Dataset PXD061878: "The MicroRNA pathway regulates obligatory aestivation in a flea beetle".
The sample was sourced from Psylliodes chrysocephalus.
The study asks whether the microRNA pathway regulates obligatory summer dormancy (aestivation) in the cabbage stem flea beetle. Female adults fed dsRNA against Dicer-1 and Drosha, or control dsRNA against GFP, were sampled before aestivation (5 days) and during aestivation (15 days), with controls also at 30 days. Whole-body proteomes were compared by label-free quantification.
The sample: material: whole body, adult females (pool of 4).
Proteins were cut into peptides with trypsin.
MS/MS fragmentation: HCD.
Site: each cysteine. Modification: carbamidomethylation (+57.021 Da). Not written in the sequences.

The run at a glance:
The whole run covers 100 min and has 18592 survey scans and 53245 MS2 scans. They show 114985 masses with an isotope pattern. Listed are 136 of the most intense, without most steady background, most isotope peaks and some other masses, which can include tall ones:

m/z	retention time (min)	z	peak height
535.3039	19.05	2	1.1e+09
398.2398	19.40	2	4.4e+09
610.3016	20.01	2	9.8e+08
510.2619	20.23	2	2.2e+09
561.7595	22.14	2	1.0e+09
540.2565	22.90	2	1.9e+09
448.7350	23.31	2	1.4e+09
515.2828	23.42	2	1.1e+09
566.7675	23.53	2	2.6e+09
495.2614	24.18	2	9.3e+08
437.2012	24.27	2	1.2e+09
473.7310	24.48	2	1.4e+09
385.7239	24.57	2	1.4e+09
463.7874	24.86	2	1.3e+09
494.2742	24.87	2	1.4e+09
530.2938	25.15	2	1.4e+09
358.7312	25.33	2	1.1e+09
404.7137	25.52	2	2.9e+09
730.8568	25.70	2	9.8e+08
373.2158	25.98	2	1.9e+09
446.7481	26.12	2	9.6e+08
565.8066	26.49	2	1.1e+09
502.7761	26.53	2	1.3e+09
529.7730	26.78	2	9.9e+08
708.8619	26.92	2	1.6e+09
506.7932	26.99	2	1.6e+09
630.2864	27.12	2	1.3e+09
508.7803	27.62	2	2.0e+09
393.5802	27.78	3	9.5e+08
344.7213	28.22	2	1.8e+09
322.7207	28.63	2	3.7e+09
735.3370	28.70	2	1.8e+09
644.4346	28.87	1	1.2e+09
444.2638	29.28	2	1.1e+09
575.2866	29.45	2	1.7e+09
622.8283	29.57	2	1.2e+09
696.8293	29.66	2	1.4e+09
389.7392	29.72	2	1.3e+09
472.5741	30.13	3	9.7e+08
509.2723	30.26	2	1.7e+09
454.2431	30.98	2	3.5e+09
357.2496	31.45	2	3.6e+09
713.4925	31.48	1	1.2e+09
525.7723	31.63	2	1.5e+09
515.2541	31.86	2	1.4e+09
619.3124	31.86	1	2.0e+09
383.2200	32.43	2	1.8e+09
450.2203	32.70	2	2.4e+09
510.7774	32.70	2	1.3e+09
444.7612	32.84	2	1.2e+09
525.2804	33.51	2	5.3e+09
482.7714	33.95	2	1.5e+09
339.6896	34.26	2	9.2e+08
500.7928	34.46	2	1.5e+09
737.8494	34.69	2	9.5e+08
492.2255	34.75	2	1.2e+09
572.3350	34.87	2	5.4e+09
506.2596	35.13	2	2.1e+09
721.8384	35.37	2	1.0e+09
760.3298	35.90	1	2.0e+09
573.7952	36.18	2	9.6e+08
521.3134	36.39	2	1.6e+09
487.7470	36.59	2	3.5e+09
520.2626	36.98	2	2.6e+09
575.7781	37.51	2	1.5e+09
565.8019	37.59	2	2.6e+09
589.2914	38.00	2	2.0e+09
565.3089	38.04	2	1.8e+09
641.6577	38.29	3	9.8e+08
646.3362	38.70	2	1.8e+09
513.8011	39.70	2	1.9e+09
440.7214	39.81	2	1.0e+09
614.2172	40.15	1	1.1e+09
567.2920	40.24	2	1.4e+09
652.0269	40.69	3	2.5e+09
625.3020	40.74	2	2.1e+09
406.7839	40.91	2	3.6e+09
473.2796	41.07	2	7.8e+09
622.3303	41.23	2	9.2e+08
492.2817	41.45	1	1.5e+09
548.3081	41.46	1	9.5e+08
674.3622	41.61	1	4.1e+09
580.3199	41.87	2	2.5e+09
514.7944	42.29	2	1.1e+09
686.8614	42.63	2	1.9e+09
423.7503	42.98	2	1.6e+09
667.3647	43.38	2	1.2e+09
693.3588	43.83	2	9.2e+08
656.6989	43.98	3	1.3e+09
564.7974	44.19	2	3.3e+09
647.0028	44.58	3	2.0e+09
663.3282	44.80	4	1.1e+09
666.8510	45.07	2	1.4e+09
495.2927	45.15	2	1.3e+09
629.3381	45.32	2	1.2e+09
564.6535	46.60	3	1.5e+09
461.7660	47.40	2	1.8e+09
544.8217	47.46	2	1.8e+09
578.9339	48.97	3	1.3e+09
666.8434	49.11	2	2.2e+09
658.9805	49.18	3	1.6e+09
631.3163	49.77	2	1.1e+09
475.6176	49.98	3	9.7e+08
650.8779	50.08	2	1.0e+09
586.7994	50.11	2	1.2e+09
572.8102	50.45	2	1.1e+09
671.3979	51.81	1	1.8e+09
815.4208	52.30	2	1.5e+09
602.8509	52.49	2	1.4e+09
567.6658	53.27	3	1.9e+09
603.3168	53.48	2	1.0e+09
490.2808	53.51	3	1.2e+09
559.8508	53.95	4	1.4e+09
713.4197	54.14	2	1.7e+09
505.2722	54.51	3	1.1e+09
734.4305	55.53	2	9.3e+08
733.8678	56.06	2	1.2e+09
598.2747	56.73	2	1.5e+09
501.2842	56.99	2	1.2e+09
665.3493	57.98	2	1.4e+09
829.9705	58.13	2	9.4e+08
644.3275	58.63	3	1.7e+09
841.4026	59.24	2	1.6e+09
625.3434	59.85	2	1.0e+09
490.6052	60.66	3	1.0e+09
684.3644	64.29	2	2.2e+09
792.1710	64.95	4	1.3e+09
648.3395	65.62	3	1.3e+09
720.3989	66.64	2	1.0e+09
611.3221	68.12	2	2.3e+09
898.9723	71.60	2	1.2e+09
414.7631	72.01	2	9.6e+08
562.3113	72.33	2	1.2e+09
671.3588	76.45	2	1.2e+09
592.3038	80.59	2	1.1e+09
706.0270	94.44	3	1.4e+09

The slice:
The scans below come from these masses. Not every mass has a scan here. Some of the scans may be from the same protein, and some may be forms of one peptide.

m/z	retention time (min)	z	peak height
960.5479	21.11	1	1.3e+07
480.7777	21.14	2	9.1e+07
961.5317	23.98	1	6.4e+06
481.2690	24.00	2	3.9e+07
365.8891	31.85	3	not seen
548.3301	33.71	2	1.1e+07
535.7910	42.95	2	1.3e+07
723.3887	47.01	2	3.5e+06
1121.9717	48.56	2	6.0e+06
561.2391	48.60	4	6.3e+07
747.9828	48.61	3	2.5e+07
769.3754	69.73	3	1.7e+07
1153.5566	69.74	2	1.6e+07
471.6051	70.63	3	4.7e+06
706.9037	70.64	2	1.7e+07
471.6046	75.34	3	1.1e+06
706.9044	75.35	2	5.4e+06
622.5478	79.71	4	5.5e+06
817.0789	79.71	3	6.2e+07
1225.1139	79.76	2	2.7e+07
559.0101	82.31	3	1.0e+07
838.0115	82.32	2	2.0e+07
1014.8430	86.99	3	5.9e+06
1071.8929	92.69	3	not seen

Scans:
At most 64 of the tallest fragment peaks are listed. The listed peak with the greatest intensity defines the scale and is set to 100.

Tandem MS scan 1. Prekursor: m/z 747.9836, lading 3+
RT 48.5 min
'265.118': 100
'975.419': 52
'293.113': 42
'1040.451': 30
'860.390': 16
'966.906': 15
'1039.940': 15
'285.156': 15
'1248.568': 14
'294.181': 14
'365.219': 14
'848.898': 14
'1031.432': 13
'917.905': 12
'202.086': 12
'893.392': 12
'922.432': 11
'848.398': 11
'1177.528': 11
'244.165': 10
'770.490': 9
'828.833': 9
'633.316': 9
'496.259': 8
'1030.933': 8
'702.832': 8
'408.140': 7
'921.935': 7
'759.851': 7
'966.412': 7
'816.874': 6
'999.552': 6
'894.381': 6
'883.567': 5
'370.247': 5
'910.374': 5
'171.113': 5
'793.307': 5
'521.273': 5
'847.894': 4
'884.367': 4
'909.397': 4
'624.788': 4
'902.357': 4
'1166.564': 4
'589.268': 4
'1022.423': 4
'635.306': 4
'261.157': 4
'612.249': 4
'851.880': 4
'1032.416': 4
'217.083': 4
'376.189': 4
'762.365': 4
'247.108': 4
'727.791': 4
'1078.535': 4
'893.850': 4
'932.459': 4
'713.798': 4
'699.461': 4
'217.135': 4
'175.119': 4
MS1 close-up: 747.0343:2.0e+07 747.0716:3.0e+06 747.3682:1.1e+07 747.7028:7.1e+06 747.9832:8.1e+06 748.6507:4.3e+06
Peptide call: YEDDSNNGVAHFMEHMAFK
Chance of being right: 0.99
Labelled peaks:
171.11  VA internal
265.12  a2
293.11  b2
294.18  y2
365.22  y3
408.14  b3
496.26  y4
589.27  y9^2
624.79  y10^2
633.32  y5
702.83  y12^2
759.85  y13^2
762.37  y6
816.87  y14^2
851.88  y15-NH3^2
860.39  y15^2
909.40  y16-NH3^2
917.91  y16^2
966.41  y17-H2O^2
966.91  y17-NH3^2
975.42  y17^2
1030.93  y18-H2O^2
1031.43  y18-NH3^2
1039.94  y18^2
1177.53  y9
1248.57  y10

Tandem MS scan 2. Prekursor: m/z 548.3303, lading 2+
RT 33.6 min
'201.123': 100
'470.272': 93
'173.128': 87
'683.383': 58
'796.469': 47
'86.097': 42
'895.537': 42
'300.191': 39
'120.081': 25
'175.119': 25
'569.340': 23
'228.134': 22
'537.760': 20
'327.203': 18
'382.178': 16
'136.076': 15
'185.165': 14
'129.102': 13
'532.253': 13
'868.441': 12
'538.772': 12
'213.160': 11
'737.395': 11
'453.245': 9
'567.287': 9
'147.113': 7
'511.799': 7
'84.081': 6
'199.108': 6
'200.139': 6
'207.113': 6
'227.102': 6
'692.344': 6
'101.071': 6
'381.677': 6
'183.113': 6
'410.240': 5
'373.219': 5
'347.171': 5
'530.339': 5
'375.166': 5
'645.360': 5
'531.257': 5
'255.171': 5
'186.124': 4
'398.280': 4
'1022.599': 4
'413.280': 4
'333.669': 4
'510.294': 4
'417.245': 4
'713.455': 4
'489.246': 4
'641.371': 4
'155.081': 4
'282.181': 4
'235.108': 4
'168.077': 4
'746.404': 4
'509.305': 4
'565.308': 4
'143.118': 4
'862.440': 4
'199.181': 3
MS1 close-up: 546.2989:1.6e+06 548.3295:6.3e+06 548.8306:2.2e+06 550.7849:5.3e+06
Peptide call: TVVLNVPPTR
Chance of being right: 0.99
Labelled peaks:
86.10  imm(L/I)
173.13  a2
175.12  y1
183.11  b2-H2O
185.17  VL-CO internal
199.11  PT internal
200.14  LN-CO internal
201.12  b2
213.16  VL internal
228.13  LN internal
282.18  b3-H2O
300.19  b3
327.20  VLN internal
373.22  y3
413.28  b4
453.25  y4-NH3
470.27  y4
509.31  b5-H2O
510.29  b5-NH3
569.34  y5
683.38  y6
796.47  y7
895.54  y8

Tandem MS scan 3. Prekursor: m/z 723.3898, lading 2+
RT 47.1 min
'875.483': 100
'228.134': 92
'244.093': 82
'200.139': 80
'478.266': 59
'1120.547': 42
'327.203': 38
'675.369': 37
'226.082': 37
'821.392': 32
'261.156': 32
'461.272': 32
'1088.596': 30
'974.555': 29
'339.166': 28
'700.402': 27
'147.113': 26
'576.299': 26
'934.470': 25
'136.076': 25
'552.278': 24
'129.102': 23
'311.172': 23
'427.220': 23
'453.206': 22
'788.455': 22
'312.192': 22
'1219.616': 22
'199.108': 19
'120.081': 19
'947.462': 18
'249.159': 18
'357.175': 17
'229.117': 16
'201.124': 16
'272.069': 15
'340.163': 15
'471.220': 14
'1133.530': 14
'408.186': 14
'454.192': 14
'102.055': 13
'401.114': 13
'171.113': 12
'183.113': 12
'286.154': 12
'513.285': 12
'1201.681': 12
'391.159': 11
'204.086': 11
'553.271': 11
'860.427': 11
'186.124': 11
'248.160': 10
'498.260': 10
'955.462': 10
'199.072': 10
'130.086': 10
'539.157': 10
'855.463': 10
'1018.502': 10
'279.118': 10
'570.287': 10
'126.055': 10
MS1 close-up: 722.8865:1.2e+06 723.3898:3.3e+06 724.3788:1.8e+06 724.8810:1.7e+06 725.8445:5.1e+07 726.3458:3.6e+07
Peptide call: ENLNVSIVDSINK as its M+1 isotope
Chance of being right: 0.99
Labelled peaks:
102.06  a1
129.10  y1-H2O
130.09  y1-NH3
147.11  y1
183.11  SI-H2O internal
200.14  NL-CO internal
201.12  SI internal
226.08  b2-H2O
228.13  NL internal
244.09  b2
261.16  y2
327.20  LNV internal
339.17  b3-H2O
357.18  b3
453.21  b4-H2O
454.19  b4-NH3
461.27  y4
471.22  b4
552.28  b5-H2O
570.29  b5
576.30  y5
675.37  y6
788.46  y7
875.48  y8
974.56  y9
1088.60  y10
1201.68  y11

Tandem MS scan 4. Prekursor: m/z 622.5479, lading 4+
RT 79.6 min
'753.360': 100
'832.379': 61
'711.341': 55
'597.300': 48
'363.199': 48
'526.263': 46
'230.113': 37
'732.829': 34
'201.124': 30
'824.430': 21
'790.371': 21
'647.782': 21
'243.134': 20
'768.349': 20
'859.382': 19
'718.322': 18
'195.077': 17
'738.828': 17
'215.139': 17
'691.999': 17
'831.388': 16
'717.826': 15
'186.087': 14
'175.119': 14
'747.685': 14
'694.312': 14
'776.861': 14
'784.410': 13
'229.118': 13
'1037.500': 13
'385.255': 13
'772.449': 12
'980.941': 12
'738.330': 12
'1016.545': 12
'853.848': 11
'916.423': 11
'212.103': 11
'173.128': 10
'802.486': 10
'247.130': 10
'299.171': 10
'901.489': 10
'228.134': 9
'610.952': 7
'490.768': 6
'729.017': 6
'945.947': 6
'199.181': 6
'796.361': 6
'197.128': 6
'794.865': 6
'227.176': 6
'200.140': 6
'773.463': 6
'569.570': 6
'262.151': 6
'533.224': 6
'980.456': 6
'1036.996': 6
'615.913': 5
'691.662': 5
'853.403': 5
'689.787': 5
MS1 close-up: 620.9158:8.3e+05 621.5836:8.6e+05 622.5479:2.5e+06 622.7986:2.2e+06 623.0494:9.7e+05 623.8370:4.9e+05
Peptide call: TQGQLEIEIEDLGAQLNAYTSR, carrying a calcium ion in place of two protons (+37.947 Da) at an undetermined site
Chance of being right: 0.90
Labelled peaks:
175.12  y1
212.10  b2-H2O
230.11  b2
262.15  y2
299.17  GQL internal
363.20  y3
526.26  y4
597.30  y5
694.31  y6-NH3
711.34  y6
738.33  y13^2
738.83  y13^2 iso1
794.87  y14^2
824.43  y7
859.38  y15^2
980.46  y17^2
1037.00  y18^2
1037.50  y18^2 iso1

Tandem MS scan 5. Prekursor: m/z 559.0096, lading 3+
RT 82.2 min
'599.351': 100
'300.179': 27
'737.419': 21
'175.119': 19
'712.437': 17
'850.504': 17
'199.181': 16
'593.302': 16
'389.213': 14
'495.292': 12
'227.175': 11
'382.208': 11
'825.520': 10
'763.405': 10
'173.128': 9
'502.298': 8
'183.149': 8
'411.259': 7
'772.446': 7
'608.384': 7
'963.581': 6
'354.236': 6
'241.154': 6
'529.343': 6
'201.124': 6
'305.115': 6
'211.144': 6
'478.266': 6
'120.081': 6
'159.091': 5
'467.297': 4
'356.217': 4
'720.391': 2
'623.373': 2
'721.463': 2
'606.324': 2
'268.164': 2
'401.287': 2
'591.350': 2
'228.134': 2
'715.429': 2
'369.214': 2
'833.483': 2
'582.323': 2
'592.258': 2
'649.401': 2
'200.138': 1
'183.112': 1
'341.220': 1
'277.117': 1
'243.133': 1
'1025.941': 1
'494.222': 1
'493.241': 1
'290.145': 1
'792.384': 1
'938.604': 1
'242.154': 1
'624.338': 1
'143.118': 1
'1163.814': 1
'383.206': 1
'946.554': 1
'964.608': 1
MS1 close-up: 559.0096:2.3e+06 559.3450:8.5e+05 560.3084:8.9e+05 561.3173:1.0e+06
Peptide call: ILEPGLNILIPIVDR
Chance of being right: 0.99
Labelled peaks:
175.12  y1
183.15  IP-CO internal
199.18  a2
200.14  LN-CO internal
211.14  IP internal
227.18  b2
228.13  LN internal
243.13  LE internal
268.16  PGL internal
290.15  y2
300.18  y5^2
341.22  LNI internal
356.22  b3
382.21  PGLN internal
389.21  y3
495.29  PGLNI internal
502.30  y4
582.32  y5-NH3
599.35  y5
623.37  b6
712.44  y6
720.39  b7-NH3
737.42  b7
825.52  y7
833.48  b8-NH3
850.50  b8
938.60  y8
946.55  b9-NH3
963.58  b9
Probable co-eluting peptide: TVFESLDIGWQLLR, 3+, precursor 559.64. Ions: b2 201.12, y3 401.29, y4 529.34, y5 715.43, y6 772.45

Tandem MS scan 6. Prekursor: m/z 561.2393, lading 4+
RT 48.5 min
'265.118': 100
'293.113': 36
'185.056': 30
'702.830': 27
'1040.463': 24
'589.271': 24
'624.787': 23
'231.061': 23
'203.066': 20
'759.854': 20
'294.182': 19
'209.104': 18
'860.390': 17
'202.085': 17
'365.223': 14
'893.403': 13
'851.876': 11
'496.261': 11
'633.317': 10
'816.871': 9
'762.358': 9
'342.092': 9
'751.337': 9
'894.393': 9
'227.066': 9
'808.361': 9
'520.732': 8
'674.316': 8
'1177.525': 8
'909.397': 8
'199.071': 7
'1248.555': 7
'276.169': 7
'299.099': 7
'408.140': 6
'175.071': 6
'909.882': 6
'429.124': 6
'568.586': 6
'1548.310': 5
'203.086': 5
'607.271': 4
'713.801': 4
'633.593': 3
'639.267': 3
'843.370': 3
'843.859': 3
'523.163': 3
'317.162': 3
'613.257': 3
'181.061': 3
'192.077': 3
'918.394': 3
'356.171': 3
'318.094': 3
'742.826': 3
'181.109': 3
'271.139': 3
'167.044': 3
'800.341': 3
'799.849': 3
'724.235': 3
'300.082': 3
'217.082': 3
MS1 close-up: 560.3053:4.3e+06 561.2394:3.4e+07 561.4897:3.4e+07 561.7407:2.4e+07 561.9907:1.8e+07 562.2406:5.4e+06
The same neutral mass as scan 1, in a different charge state and at about the same time. Recurring here: that scan's y9, y9^2, y10, y10^2, y12^2, y13^2, y14^2 and y15^2.
Peptide call: YEDDSNNGVAHFMEHMAFK
Chance of being right: 0.99
Labelled peaks:
175.07  DS-CO internal
181.11  AH-CO internal
185.06  DS-H2O internal
203.07  DS internal
203.09  MA internal
209.10  AH internal
231.06  DD internal
265.12  a2
271.14  NGV internal
276.17  y2-H2O
293.11  b2
294.18  y2
300.08  DDS-H2O internal
317.16  y5^2
318.09  DDS internal
356.17  AHF internal
365.22  y3
408.14  b3
496.26  y4
520.73  y8^2
523.16  b4
589.27  y9^2
624.79  y10^2
633.32  y5
674.32  y11^2
702.83  y12^2
724.24  b6
751.34  y13-NH3^2
759.85  y13^2
762.36  y6
808.36  y14-NH3^2
816.87  y14^2
851.88  y15-NH3^2
860.39  y15^2
893.40  y7
909.40  y16-NH3^2
1040.46  y8
1177.53  y9
1248.56  y10

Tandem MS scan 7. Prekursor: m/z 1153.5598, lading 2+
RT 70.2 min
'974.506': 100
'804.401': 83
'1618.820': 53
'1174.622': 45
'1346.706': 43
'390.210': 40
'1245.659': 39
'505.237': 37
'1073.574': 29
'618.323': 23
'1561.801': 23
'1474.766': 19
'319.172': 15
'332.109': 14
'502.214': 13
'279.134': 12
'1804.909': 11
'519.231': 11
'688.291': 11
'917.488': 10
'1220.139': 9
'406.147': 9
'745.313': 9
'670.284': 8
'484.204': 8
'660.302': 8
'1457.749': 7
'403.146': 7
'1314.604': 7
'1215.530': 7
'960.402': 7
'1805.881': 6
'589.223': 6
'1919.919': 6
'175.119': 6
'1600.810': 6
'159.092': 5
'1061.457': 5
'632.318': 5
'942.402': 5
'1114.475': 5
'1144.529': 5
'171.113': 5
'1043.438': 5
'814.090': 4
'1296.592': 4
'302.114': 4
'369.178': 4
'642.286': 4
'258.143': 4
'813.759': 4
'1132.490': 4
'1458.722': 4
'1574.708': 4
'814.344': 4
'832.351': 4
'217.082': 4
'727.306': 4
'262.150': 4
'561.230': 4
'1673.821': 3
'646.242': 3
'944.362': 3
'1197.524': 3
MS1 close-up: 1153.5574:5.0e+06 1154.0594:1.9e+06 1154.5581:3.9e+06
Peptide call: VASEDWGSQTATVGIWIDAGSR
Chance of being right: 0.99
Labelled peaks:
159.09  imm(W)
171.11  b2
175.12  y1
217.08  SE internal
258.14  b3
262.15  y2
302.11  DW internal
319.17  y3
332.11  SED internal
369.18  b4-H2O
390.21  y4
403.15  ASED internal
484.20  b5-H2O
502.21  b5
505.24  y5
618.32  y6
660.30  a6
670.28  b6-H2O
688.29  b6
727.31  b7-H2O
745.31  b7
804.40  y7
814.34  b8-H2O
832.35  b8
917.49  y8
942.40  b9-H2O
960.40  b9
974.51  y9
1043.44  b10-H2O
1061.46  b10
1073.57  y10
1114.48  b11-H2O
1132.49  b11
1174.62  y11
1215.53  b12-H2O
1245.66  y12
1314.60  b13-H2O
1346.71  y13
1457.75  y14-NH3
1474.77  y14
1561.80  y15
1600.81  y16-H2O
1618.82  y16
1804.91  y17
1919.92  y18

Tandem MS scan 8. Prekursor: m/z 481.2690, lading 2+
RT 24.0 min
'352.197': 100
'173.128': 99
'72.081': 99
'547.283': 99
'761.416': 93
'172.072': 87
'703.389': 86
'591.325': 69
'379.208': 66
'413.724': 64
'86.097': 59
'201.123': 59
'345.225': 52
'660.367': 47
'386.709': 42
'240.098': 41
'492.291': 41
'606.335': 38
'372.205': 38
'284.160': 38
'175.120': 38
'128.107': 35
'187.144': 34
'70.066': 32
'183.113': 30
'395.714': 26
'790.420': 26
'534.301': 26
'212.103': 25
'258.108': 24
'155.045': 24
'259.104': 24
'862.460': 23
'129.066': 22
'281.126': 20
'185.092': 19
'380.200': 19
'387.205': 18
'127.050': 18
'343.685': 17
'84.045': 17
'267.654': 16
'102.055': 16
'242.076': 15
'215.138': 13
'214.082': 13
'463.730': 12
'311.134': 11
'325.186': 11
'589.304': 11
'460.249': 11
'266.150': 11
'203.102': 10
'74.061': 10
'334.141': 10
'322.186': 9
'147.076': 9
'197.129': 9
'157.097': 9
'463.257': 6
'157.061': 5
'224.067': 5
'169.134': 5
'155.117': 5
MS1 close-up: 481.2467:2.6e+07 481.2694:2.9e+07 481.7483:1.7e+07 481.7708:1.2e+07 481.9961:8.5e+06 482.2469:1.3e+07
Peptide call: VTTLSN(+0.98)GLR
Chance of being right: 0.99
Labelled peaks:
72.08  imm(V)
74.06  imm(T)
86.10  imm(L/I)
173.13  a2
175.12  y1
183.11  b2-H2O
201.12  b2
284.16  b3-H2O
345.23  y3
372.21  y7-H2O^2
460.25  y4
547.28  y5
660.37  y6
761.42  y7
862.46  y8

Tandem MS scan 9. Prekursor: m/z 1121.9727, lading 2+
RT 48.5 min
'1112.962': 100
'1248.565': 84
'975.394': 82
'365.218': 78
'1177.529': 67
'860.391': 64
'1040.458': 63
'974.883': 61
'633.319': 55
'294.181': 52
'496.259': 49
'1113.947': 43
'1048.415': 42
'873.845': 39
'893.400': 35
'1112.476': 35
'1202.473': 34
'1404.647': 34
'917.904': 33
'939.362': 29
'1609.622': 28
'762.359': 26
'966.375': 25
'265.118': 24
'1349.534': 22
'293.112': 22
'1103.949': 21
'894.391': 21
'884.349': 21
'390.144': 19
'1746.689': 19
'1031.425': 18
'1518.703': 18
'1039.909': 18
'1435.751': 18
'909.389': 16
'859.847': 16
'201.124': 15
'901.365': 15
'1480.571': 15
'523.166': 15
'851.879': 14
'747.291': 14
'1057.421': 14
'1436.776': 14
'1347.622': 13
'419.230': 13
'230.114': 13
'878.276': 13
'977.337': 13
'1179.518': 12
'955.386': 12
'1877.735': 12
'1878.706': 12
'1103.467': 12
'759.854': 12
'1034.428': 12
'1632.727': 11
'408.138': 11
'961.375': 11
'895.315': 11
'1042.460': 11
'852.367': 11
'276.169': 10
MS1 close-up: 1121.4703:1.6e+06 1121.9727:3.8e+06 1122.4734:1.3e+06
Peptide call: YEDDSNNGVAHFMEHMAFK as its M+1 isotope
Chance of being right: 0.99
Labelled peaks:
265.12  a2
276.17  y2-H2O
293.11  b2
294.18  y2
365.22  y3
408.14  b3
496.26  y4
523.17  b4
633.32  y5
759.85  y13^2
762.36  y6
851.88  y15-NH3^2
860.39  y15^2
873.85  b15^2
878.28  b8-NH3
893.40  y7
895.32  b8
909.39  y16-NH3^2
917.90  y16^2
939.36  b16^2
966.38  b17-NH3^2
974.88  b17^2
977.34  b9-NH3
1031.43  y18-NH3^2
1039.91  b18-NH3^2
1040.46  y8
1048.42  b18^2
1112.48  p-H2O^2
1112.96  p-NH3^2
1177.53  y9
1202.47  b11
1248.57  y10
1347.62  y11
1349.53  b12
1404.65  y12
1480.57  b13
1518.70  y13
1609.62  b14
1632.73  y14
1746.69  b15
1877.74  b16

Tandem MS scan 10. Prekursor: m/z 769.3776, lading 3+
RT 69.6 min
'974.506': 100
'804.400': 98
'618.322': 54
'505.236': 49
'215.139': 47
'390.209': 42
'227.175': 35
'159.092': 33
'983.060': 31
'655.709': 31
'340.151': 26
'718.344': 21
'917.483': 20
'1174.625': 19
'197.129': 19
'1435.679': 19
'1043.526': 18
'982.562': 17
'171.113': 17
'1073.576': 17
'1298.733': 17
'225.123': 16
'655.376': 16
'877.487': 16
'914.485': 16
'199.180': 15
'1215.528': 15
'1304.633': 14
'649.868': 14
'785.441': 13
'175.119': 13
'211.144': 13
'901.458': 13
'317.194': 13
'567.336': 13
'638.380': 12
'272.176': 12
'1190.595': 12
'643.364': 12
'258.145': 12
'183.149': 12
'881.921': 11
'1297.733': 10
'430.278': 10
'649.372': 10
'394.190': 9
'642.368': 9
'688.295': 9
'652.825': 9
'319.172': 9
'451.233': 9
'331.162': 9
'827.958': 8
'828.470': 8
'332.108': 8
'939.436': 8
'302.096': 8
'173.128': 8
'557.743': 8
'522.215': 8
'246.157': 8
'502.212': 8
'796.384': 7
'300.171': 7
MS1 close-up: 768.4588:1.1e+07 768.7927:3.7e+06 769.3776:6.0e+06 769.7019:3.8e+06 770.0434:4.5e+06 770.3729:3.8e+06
Same neutral mass as scan 7, at another charge. The peaks in common include scan 7's y4, y5, y6, y7, y8, y9, y10 and y11.
Peptide call: VASEDWGSQTATVGIWIDAGSR
Chance of being right: 0.90
Labelled peaks:
159.09  imm(W)
171.11  b2
175.12  y1
258.15  b3
272.18  IW-CO internal
300.17  IW internal
319.17  y3
332.11  SED internal
390.21  y4
394.19  y7-NH3^2
502.21  b5
505.24  y5
618.32  y6
688.30  b6
804.40  y7
917.48  y8
974.51  y9
1073.58  y10
1174.63  y11
1215.53  b12-H2O

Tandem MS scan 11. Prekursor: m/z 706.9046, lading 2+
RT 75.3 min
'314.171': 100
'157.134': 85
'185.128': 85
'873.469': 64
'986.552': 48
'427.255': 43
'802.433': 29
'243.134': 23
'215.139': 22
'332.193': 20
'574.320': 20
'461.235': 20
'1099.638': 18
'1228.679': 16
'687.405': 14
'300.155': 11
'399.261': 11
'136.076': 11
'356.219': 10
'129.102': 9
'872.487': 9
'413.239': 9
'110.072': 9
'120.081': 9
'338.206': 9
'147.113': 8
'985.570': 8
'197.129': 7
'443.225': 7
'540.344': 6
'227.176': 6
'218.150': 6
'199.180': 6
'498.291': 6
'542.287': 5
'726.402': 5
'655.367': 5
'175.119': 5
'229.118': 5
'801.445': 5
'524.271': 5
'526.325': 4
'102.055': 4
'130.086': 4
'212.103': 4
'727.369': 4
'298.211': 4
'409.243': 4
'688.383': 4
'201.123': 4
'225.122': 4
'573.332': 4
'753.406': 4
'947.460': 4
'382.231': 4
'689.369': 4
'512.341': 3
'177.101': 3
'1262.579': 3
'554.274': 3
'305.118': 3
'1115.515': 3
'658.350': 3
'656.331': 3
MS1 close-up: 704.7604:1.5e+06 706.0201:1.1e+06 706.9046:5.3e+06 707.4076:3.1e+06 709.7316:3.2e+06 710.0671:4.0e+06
Peptide call: AIEILADIIQ(+0.98)NAK
Chance of being right: 0.98
Labelled peaks:
102.06  imm(E)
129.10  y1-H2O
130.09  y1-NH3
147.11  y1
157.13  a2
185.13  b2
199.18  IL-CO internal
201.12  y2-NH3
215.14  IE-CO internal
218.15  y2
225.12  IE-H2O internal
227.18  IL internal
229.12  DI internal
243.13  IE internal
298.21  ILA internal
300.16  LAD internal
314.17  b3
332.19  y3
338.21  IEI-H2O internal
356.22  IEI internal
399.26  a4
409.24  b4-H2O
413.24  ILAD internal
427.26  b4
443.23  y4-H2O
461.24  y4
540.34  b5
574.32  y5
687.41  y6
726.40  b7
802.43  y7
873.47  y8
986.55  y9
1099.64  y10
1228.68  y11

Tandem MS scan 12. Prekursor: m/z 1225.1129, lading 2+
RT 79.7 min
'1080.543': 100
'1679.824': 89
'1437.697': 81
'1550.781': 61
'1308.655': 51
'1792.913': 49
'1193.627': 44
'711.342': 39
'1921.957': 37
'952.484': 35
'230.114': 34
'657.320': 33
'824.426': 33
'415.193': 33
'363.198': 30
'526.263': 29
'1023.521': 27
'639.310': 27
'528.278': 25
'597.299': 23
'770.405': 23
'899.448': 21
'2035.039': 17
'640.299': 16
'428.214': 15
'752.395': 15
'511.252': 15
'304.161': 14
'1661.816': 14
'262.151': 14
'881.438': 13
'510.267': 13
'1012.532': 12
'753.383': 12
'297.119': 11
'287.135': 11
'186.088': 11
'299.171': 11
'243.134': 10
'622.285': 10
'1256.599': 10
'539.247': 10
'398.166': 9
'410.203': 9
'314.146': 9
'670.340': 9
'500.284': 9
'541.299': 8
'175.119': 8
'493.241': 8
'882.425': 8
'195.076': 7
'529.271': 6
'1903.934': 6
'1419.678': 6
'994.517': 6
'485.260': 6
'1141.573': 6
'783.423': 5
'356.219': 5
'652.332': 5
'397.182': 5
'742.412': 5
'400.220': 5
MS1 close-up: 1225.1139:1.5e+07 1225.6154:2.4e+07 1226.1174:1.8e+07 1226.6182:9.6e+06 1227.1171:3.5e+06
Compared with scan 4, the neutral mass is about 37.95 Da lighter. The peaks in common include that scan's b2, y1, y2, y3, y4, y5, y6 and y7.
Peptide call: TQGQLEIEIEDLGAQLNAYTSR
Chance of being right: 0.99
Labelled peaks:
175.12  y1
186.09  QG internal
230.11  b2
243.13  LE internal
262.15  y2
287.14  b3
299.17  GQL internal
314.15  QGQ internal
356.22  LEI internal
363.20  y3
397.18  b4-H2O
398.17  b4-NH3
415.19  b4
428.21  GQLE internal
485.26  LEIE internal
500.28  a5
510.27  b5-H2O
511.25  b5-NH3
526.26  y4
528.28  b5
597.30  y5
639.31  b6-H2O
640.30  b6-NH3
657.32  b6
711.34  y6
742.41  a7
752.40  b7-H2O
753.38  b7-NH3
770.41  b7
824.43  y7
881.44  b8-H2O
882.43  b8-NH3
899.45  b8
952.48  y8
994.52  b9-H2O
1012.53  b9
1023.52  y9
1080.54  y10
1141.57  b10
1193.63  y11
1256.60  b11
1308.66  y12
1419.68  y13-H2O
1437.70  y13
1550.78  y14
1661.82  y15-H2O
1679.82  y15
1792.91  y16
1903.93  y17-H2O
1921.96  y17
2035.04  y18

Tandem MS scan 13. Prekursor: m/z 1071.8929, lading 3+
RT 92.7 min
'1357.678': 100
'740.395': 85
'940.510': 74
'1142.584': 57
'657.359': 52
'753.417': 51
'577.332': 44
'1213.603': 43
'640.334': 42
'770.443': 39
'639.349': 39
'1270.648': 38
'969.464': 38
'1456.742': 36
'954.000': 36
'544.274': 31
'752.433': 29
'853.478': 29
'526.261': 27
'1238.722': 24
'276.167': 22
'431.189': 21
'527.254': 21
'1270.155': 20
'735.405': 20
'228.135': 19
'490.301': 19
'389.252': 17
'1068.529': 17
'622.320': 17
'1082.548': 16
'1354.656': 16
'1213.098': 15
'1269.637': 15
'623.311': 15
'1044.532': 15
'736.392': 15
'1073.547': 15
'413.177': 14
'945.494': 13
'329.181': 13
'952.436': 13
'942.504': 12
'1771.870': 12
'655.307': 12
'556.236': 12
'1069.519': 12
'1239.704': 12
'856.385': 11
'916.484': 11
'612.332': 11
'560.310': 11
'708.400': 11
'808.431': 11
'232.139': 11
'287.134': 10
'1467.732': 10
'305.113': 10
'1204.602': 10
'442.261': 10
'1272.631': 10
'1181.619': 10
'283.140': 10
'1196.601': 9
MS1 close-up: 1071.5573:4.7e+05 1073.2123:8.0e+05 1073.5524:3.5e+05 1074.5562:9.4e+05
Peptide call: TNNTLILP(+15.99)ANTGDVSNLVSQAMSIYSTITR as its M+3 isotope
Chance of being right: 0.90
Labelled peaks:
228.14  NL internal
276.17  y2
287.13  ANT internal
329.18  NTL internal
389.25  y3
413.18  b4-H2O
431.19  b4
490.30  y4
526.26  b5-H2O
544.27  b5
560.31  y5-NH3
577.33  y5
639.35  b6-H2O
640.33  b6-NH3
657.36  b6
740.40  y6
752.43  b7-H2O
753.42  b7-NH3
770.44  b7
853.48  y7
940.51  y8
1142.58  y10
1270.65  y11
1357.68  y12
1456.74  y13

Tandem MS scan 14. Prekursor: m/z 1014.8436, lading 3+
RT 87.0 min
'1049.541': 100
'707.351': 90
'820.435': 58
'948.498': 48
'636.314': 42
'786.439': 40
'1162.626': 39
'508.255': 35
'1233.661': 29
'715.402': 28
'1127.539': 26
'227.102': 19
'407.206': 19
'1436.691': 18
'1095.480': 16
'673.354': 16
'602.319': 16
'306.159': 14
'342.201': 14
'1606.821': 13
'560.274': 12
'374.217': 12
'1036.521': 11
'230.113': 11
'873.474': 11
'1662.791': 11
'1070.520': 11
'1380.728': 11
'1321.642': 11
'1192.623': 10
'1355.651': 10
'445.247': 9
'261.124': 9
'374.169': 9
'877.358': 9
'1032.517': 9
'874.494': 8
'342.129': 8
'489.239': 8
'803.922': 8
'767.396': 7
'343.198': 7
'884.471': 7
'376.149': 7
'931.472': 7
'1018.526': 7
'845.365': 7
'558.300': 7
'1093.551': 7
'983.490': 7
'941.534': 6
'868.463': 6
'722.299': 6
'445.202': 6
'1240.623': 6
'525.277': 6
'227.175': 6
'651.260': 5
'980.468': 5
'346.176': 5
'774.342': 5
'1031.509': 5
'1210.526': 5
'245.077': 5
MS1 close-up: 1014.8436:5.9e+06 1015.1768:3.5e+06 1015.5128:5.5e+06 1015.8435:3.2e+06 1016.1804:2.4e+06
Peptide call: IIDPYLASYGVEDPEFAITQLAQTTMR
Chance of being right: 0.99
Labelled peaks:
227.10  PE internal
227.18  b2
230.11  TQ internal
245.08  ED internal
261.12  PY internal
306.16  y2
342.13  EDP internal
342.20  b3
343.20  ITQ internal
374.17  PEF internal
376.15  DPY internal
407.21  y3
445.25  PYLA internal
508.26  y4
525.28  y9^2
602.32  b5
636.31  y5
707.35  y6
715.40  b6
786.44  b7
803.92  y14^2
820.44  y7
873.47  b8
931.47  y8-NH3
948.50  y8
1018.53  b9-H2O
1032.52  y9-NH3
1049.54  y9
1093.55  b10
1162.63  y10
1192.62  b11
1233.66  y11
1380.73  y12
1436.69  b13
1606.82  y14
1662.79  b15

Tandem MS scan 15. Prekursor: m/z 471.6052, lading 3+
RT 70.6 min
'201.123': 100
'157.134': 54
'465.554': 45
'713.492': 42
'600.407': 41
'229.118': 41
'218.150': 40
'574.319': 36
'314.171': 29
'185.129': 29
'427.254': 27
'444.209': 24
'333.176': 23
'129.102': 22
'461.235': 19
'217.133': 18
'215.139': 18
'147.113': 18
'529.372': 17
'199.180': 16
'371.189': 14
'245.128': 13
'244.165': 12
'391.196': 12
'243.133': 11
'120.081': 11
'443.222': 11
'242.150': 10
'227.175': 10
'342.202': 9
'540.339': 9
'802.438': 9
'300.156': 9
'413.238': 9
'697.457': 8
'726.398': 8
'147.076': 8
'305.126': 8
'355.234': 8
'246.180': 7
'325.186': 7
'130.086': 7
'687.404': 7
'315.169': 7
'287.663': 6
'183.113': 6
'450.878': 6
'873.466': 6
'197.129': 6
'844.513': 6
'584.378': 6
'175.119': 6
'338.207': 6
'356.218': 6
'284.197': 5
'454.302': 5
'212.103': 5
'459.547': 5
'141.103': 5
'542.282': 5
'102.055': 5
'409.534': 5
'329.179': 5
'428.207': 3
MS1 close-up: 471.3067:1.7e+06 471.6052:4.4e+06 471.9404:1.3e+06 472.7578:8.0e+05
Same neutral mass as scan 11, in a different charge state, but 5 min earlier. A modification may sit on another residue here, which would move the fragments between the two sites. The peaks in common include that scan's b5, b7, y1, y2, y4, y5, y6 and y8.
Peptide call: AIEILADIIQN(+0.98)AK
Chance of being right: 0.99
Labelled peaks:
102.06  imm(E)
129.10  y1-H2O
130.09  y1-NH3
147.11  y1
157.13  a2
185.13  b2
199.18  IL-CO internal
201.12  y2-NH3
215.14  IE-CO internal
218.15  y2
227.18  IL internal
229.12  DI internal
242.15  IQ internal
243.13  IE internal
287.66  y5^2
300.16  LAD internal
314.17  b3
333.18  y3
338.21  IEI-H2O internal
342.20  DII internal
355.23  IIQ internal
356.22  IEI internal
413.24  ILAD internal
427.25  b4
443.22  y4-H2O
444.21  y4-NH3
461.24  y4
540.34  b5
574.32  y5
687.40  y6
726.40  b7
873.47  y8

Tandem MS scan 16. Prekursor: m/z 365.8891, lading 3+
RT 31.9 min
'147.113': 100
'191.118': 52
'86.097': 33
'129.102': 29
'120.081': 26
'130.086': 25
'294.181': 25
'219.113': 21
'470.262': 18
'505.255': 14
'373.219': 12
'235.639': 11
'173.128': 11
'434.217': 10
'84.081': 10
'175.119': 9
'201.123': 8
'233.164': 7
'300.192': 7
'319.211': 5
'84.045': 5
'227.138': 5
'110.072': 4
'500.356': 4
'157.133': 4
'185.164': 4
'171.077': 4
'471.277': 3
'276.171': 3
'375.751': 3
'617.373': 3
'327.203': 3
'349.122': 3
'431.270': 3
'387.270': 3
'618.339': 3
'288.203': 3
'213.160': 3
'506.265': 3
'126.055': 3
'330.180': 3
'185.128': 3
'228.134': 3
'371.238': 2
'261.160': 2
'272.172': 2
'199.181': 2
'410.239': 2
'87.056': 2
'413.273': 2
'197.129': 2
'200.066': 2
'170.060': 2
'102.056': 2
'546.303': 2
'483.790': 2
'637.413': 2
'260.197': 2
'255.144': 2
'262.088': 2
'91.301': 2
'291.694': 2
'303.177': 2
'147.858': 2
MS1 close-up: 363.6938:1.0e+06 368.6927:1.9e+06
The same neutral mass as scan 2, in a different charge state, but 2 min earlier. The peaks in common include scan 2's b2, b3, b4, y1 and y3.
Peptide call: TVVLNVPPTR
Chance of being right: 0.99
Labelled peaks:
86.10  imm(L/I)
87.06  imm(N)
173.13  a2
175.12  y1
201.12  b2
235.64  y4^2
300.19  b3
373.22  y3
413.27  b4

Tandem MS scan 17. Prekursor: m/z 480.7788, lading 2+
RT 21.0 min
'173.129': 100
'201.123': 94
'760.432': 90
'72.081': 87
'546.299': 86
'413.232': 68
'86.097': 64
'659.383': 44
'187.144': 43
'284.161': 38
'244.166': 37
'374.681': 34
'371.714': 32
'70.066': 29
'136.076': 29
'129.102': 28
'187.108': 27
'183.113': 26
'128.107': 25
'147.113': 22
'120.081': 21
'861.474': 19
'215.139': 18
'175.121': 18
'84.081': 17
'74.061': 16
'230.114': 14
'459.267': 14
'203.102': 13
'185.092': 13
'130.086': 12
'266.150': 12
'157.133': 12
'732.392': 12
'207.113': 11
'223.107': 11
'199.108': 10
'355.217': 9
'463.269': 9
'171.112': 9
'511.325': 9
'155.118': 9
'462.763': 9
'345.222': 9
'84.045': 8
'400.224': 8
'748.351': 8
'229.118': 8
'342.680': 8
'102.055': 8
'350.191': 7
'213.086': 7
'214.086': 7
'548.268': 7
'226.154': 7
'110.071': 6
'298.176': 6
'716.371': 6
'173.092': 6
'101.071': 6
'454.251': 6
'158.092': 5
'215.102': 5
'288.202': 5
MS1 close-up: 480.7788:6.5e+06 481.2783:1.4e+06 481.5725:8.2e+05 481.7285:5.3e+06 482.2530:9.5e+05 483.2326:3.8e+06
Against scan 8, this peptide measures about 0.98 Da lighter. Shared peaks include scan 8's b2, y1 and y3. Shifted by that mass: scan 8's y4 to 459.27, y5 to 546.30, y6 to 659.38, y7 to 760.43, y8 to 861.47.
Peptide call: VTTLSNGLR
Chance of being right: 0.99
Labelled peaks:
72.08  imm(V)
74.06  imm(T)
86.10  imm(L/I)
158.09  y1-NH3
171.11  GL internal
173.13  a2
175.12  y1
183.11  b2-H2O
185.09  TT-H2O internal
187.14  TL-CO internal
201.12  b2
203.10  TT internal
215.14  TL internal
284.16  b3-H2O
288.20  y2
345.22  y3
371.71  y7-H2O^2
459.27  y4
546.30  y5
659.38  y6
760.43  y7
861.47  y8

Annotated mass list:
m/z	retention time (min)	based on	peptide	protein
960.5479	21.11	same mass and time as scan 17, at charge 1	VTTLSNGLR	Mitochondrial-processing peptidase subunit beta (A0A9P0CSJ0)
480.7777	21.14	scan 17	VTTLSNGLR	Mitochondrial-processing peptidase subunit beta (A0A9P0CSJ0)
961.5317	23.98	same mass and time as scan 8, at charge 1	VTTLSN(+0.98)GLR	Mitochondrial-processing peptidase subunit beta (A0A9P0CSJ0)
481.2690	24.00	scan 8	VTTLSN(+0.98)GLR	Mitochondrial-processing peptidase subunit beta (A0A9P0CSJ0)
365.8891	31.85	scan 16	TVVLNVPPTR	Mitochondrial-processing peptidase subunit beta (A0A9P0CSJ0)
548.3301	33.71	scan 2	TVVLNVPPTR	Mitochondrial-processing peptidase subunit beta (A0A9P0CSJ0)
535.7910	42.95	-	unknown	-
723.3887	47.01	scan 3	ENLNVSIVDSINK as its M+1 isotope	Band 7 domain-containing protein (A0A9P0D6X3)
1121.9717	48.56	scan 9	YEDDSNNGVAHFMEHMAFK as its M+1 isotope	Mitochondrial-processing peptidase subunit beta (A0A9P0CSJ0)
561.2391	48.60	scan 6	YEDDSNNGVAHFMEHMAFK	Mitochondrial-processing peptidase subunit beta (A0A9P0CSJ0)
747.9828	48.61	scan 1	YEDDSNNGVAHFMEHMAFK	Mitochondrial-processing peptidase subunit beta (A0A9P0CSJ0)
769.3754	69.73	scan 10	VASEDWGSQTATVGIWIDAGSR	Mitochondrial-processing peptidase subunit beta (A0A9P0CSJ0)
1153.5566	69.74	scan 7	VASEDWGSQTATVGIWIDAGSR	Mitochondrial-processing peptidase subunit beta (A0A9P0CSJ0)
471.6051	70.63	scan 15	AIEILADIIQN(+0.98)AK	Mitochondrial-processing peptidase subunit beta (A0A9P0CSJ0)
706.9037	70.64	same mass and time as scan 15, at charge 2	AIEILADIIQN(+0.98)AK	Mitochondrial-processing peptidase subunit beta (A0A9P0CSJ0)
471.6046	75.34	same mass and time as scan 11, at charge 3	AIEILADIIQ(+0.98)NAK	Mitochondrial-processing peptidase subunit beta (A0A9P0CSJ0)
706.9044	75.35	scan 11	AIEILADIIQ(+0.98)NAK	Mitochondrial-processing peptidase subunit beta (A0A9P0CSJ0)
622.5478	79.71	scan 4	TQGQLEIEIEDLGAQLNAYTSR + a calcium ion in place of two protons (+37.947 Da) (site open)	Mitochondrial-processing peptidase subunit beta (A0A9P0CSJ0)
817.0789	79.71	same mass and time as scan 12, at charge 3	TQGQLEIEIEDLGAQLNAYTSR	Mitochondrial-processing peptidase subunit beta (A0A9P0CSJ0)
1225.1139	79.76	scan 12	TQGQLEIEIEDLGAQLNAYTSR	Mitochondrial-processing peptidase subunit beta (A0A9P0CSJ0)
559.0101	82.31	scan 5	ILEPGLNILIPIVDR	Band 7 domain-containing protein (A0A9P0D6X3)
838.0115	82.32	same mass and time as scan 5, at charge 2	ILEPGLNILIPIVDR	Band 7 domain-containing protein (A0A9P0D6X3)
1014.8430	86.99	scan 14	IIDPYLASYGVEDPEFAITQLAQTTMR	Band 7 domain-containing protein (A0A9P0D6X3)
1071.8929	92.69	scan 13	TNNTLILP(+15.99)ANTGDVSNLVSQAMSIYSTITR as its M+3 isotope	Band 7 domain-containing protein (A0A9P0D6X3)

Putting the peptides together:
- Scans 1, 2, 4, 6, 7, 8, 9, 10, 11, 12, 15, 16 and 17: 6 peptides of Mitochondrial-processing peptidase subunit beta (PSYICH_LOCUS8300, A0A9P0CSJ0). These scans cover residues 39-98, 104-125 and 142-154 of its 430 residues.
- Scans 3, 5, 13 and 14: 4 peptides of Band 7 domain-containing protein (PSYICH_LOCUS11807, A0A9P0D6X3). These scans cover residues 59-73, 110-136, 152-164 and 293-322 of its 368 residues.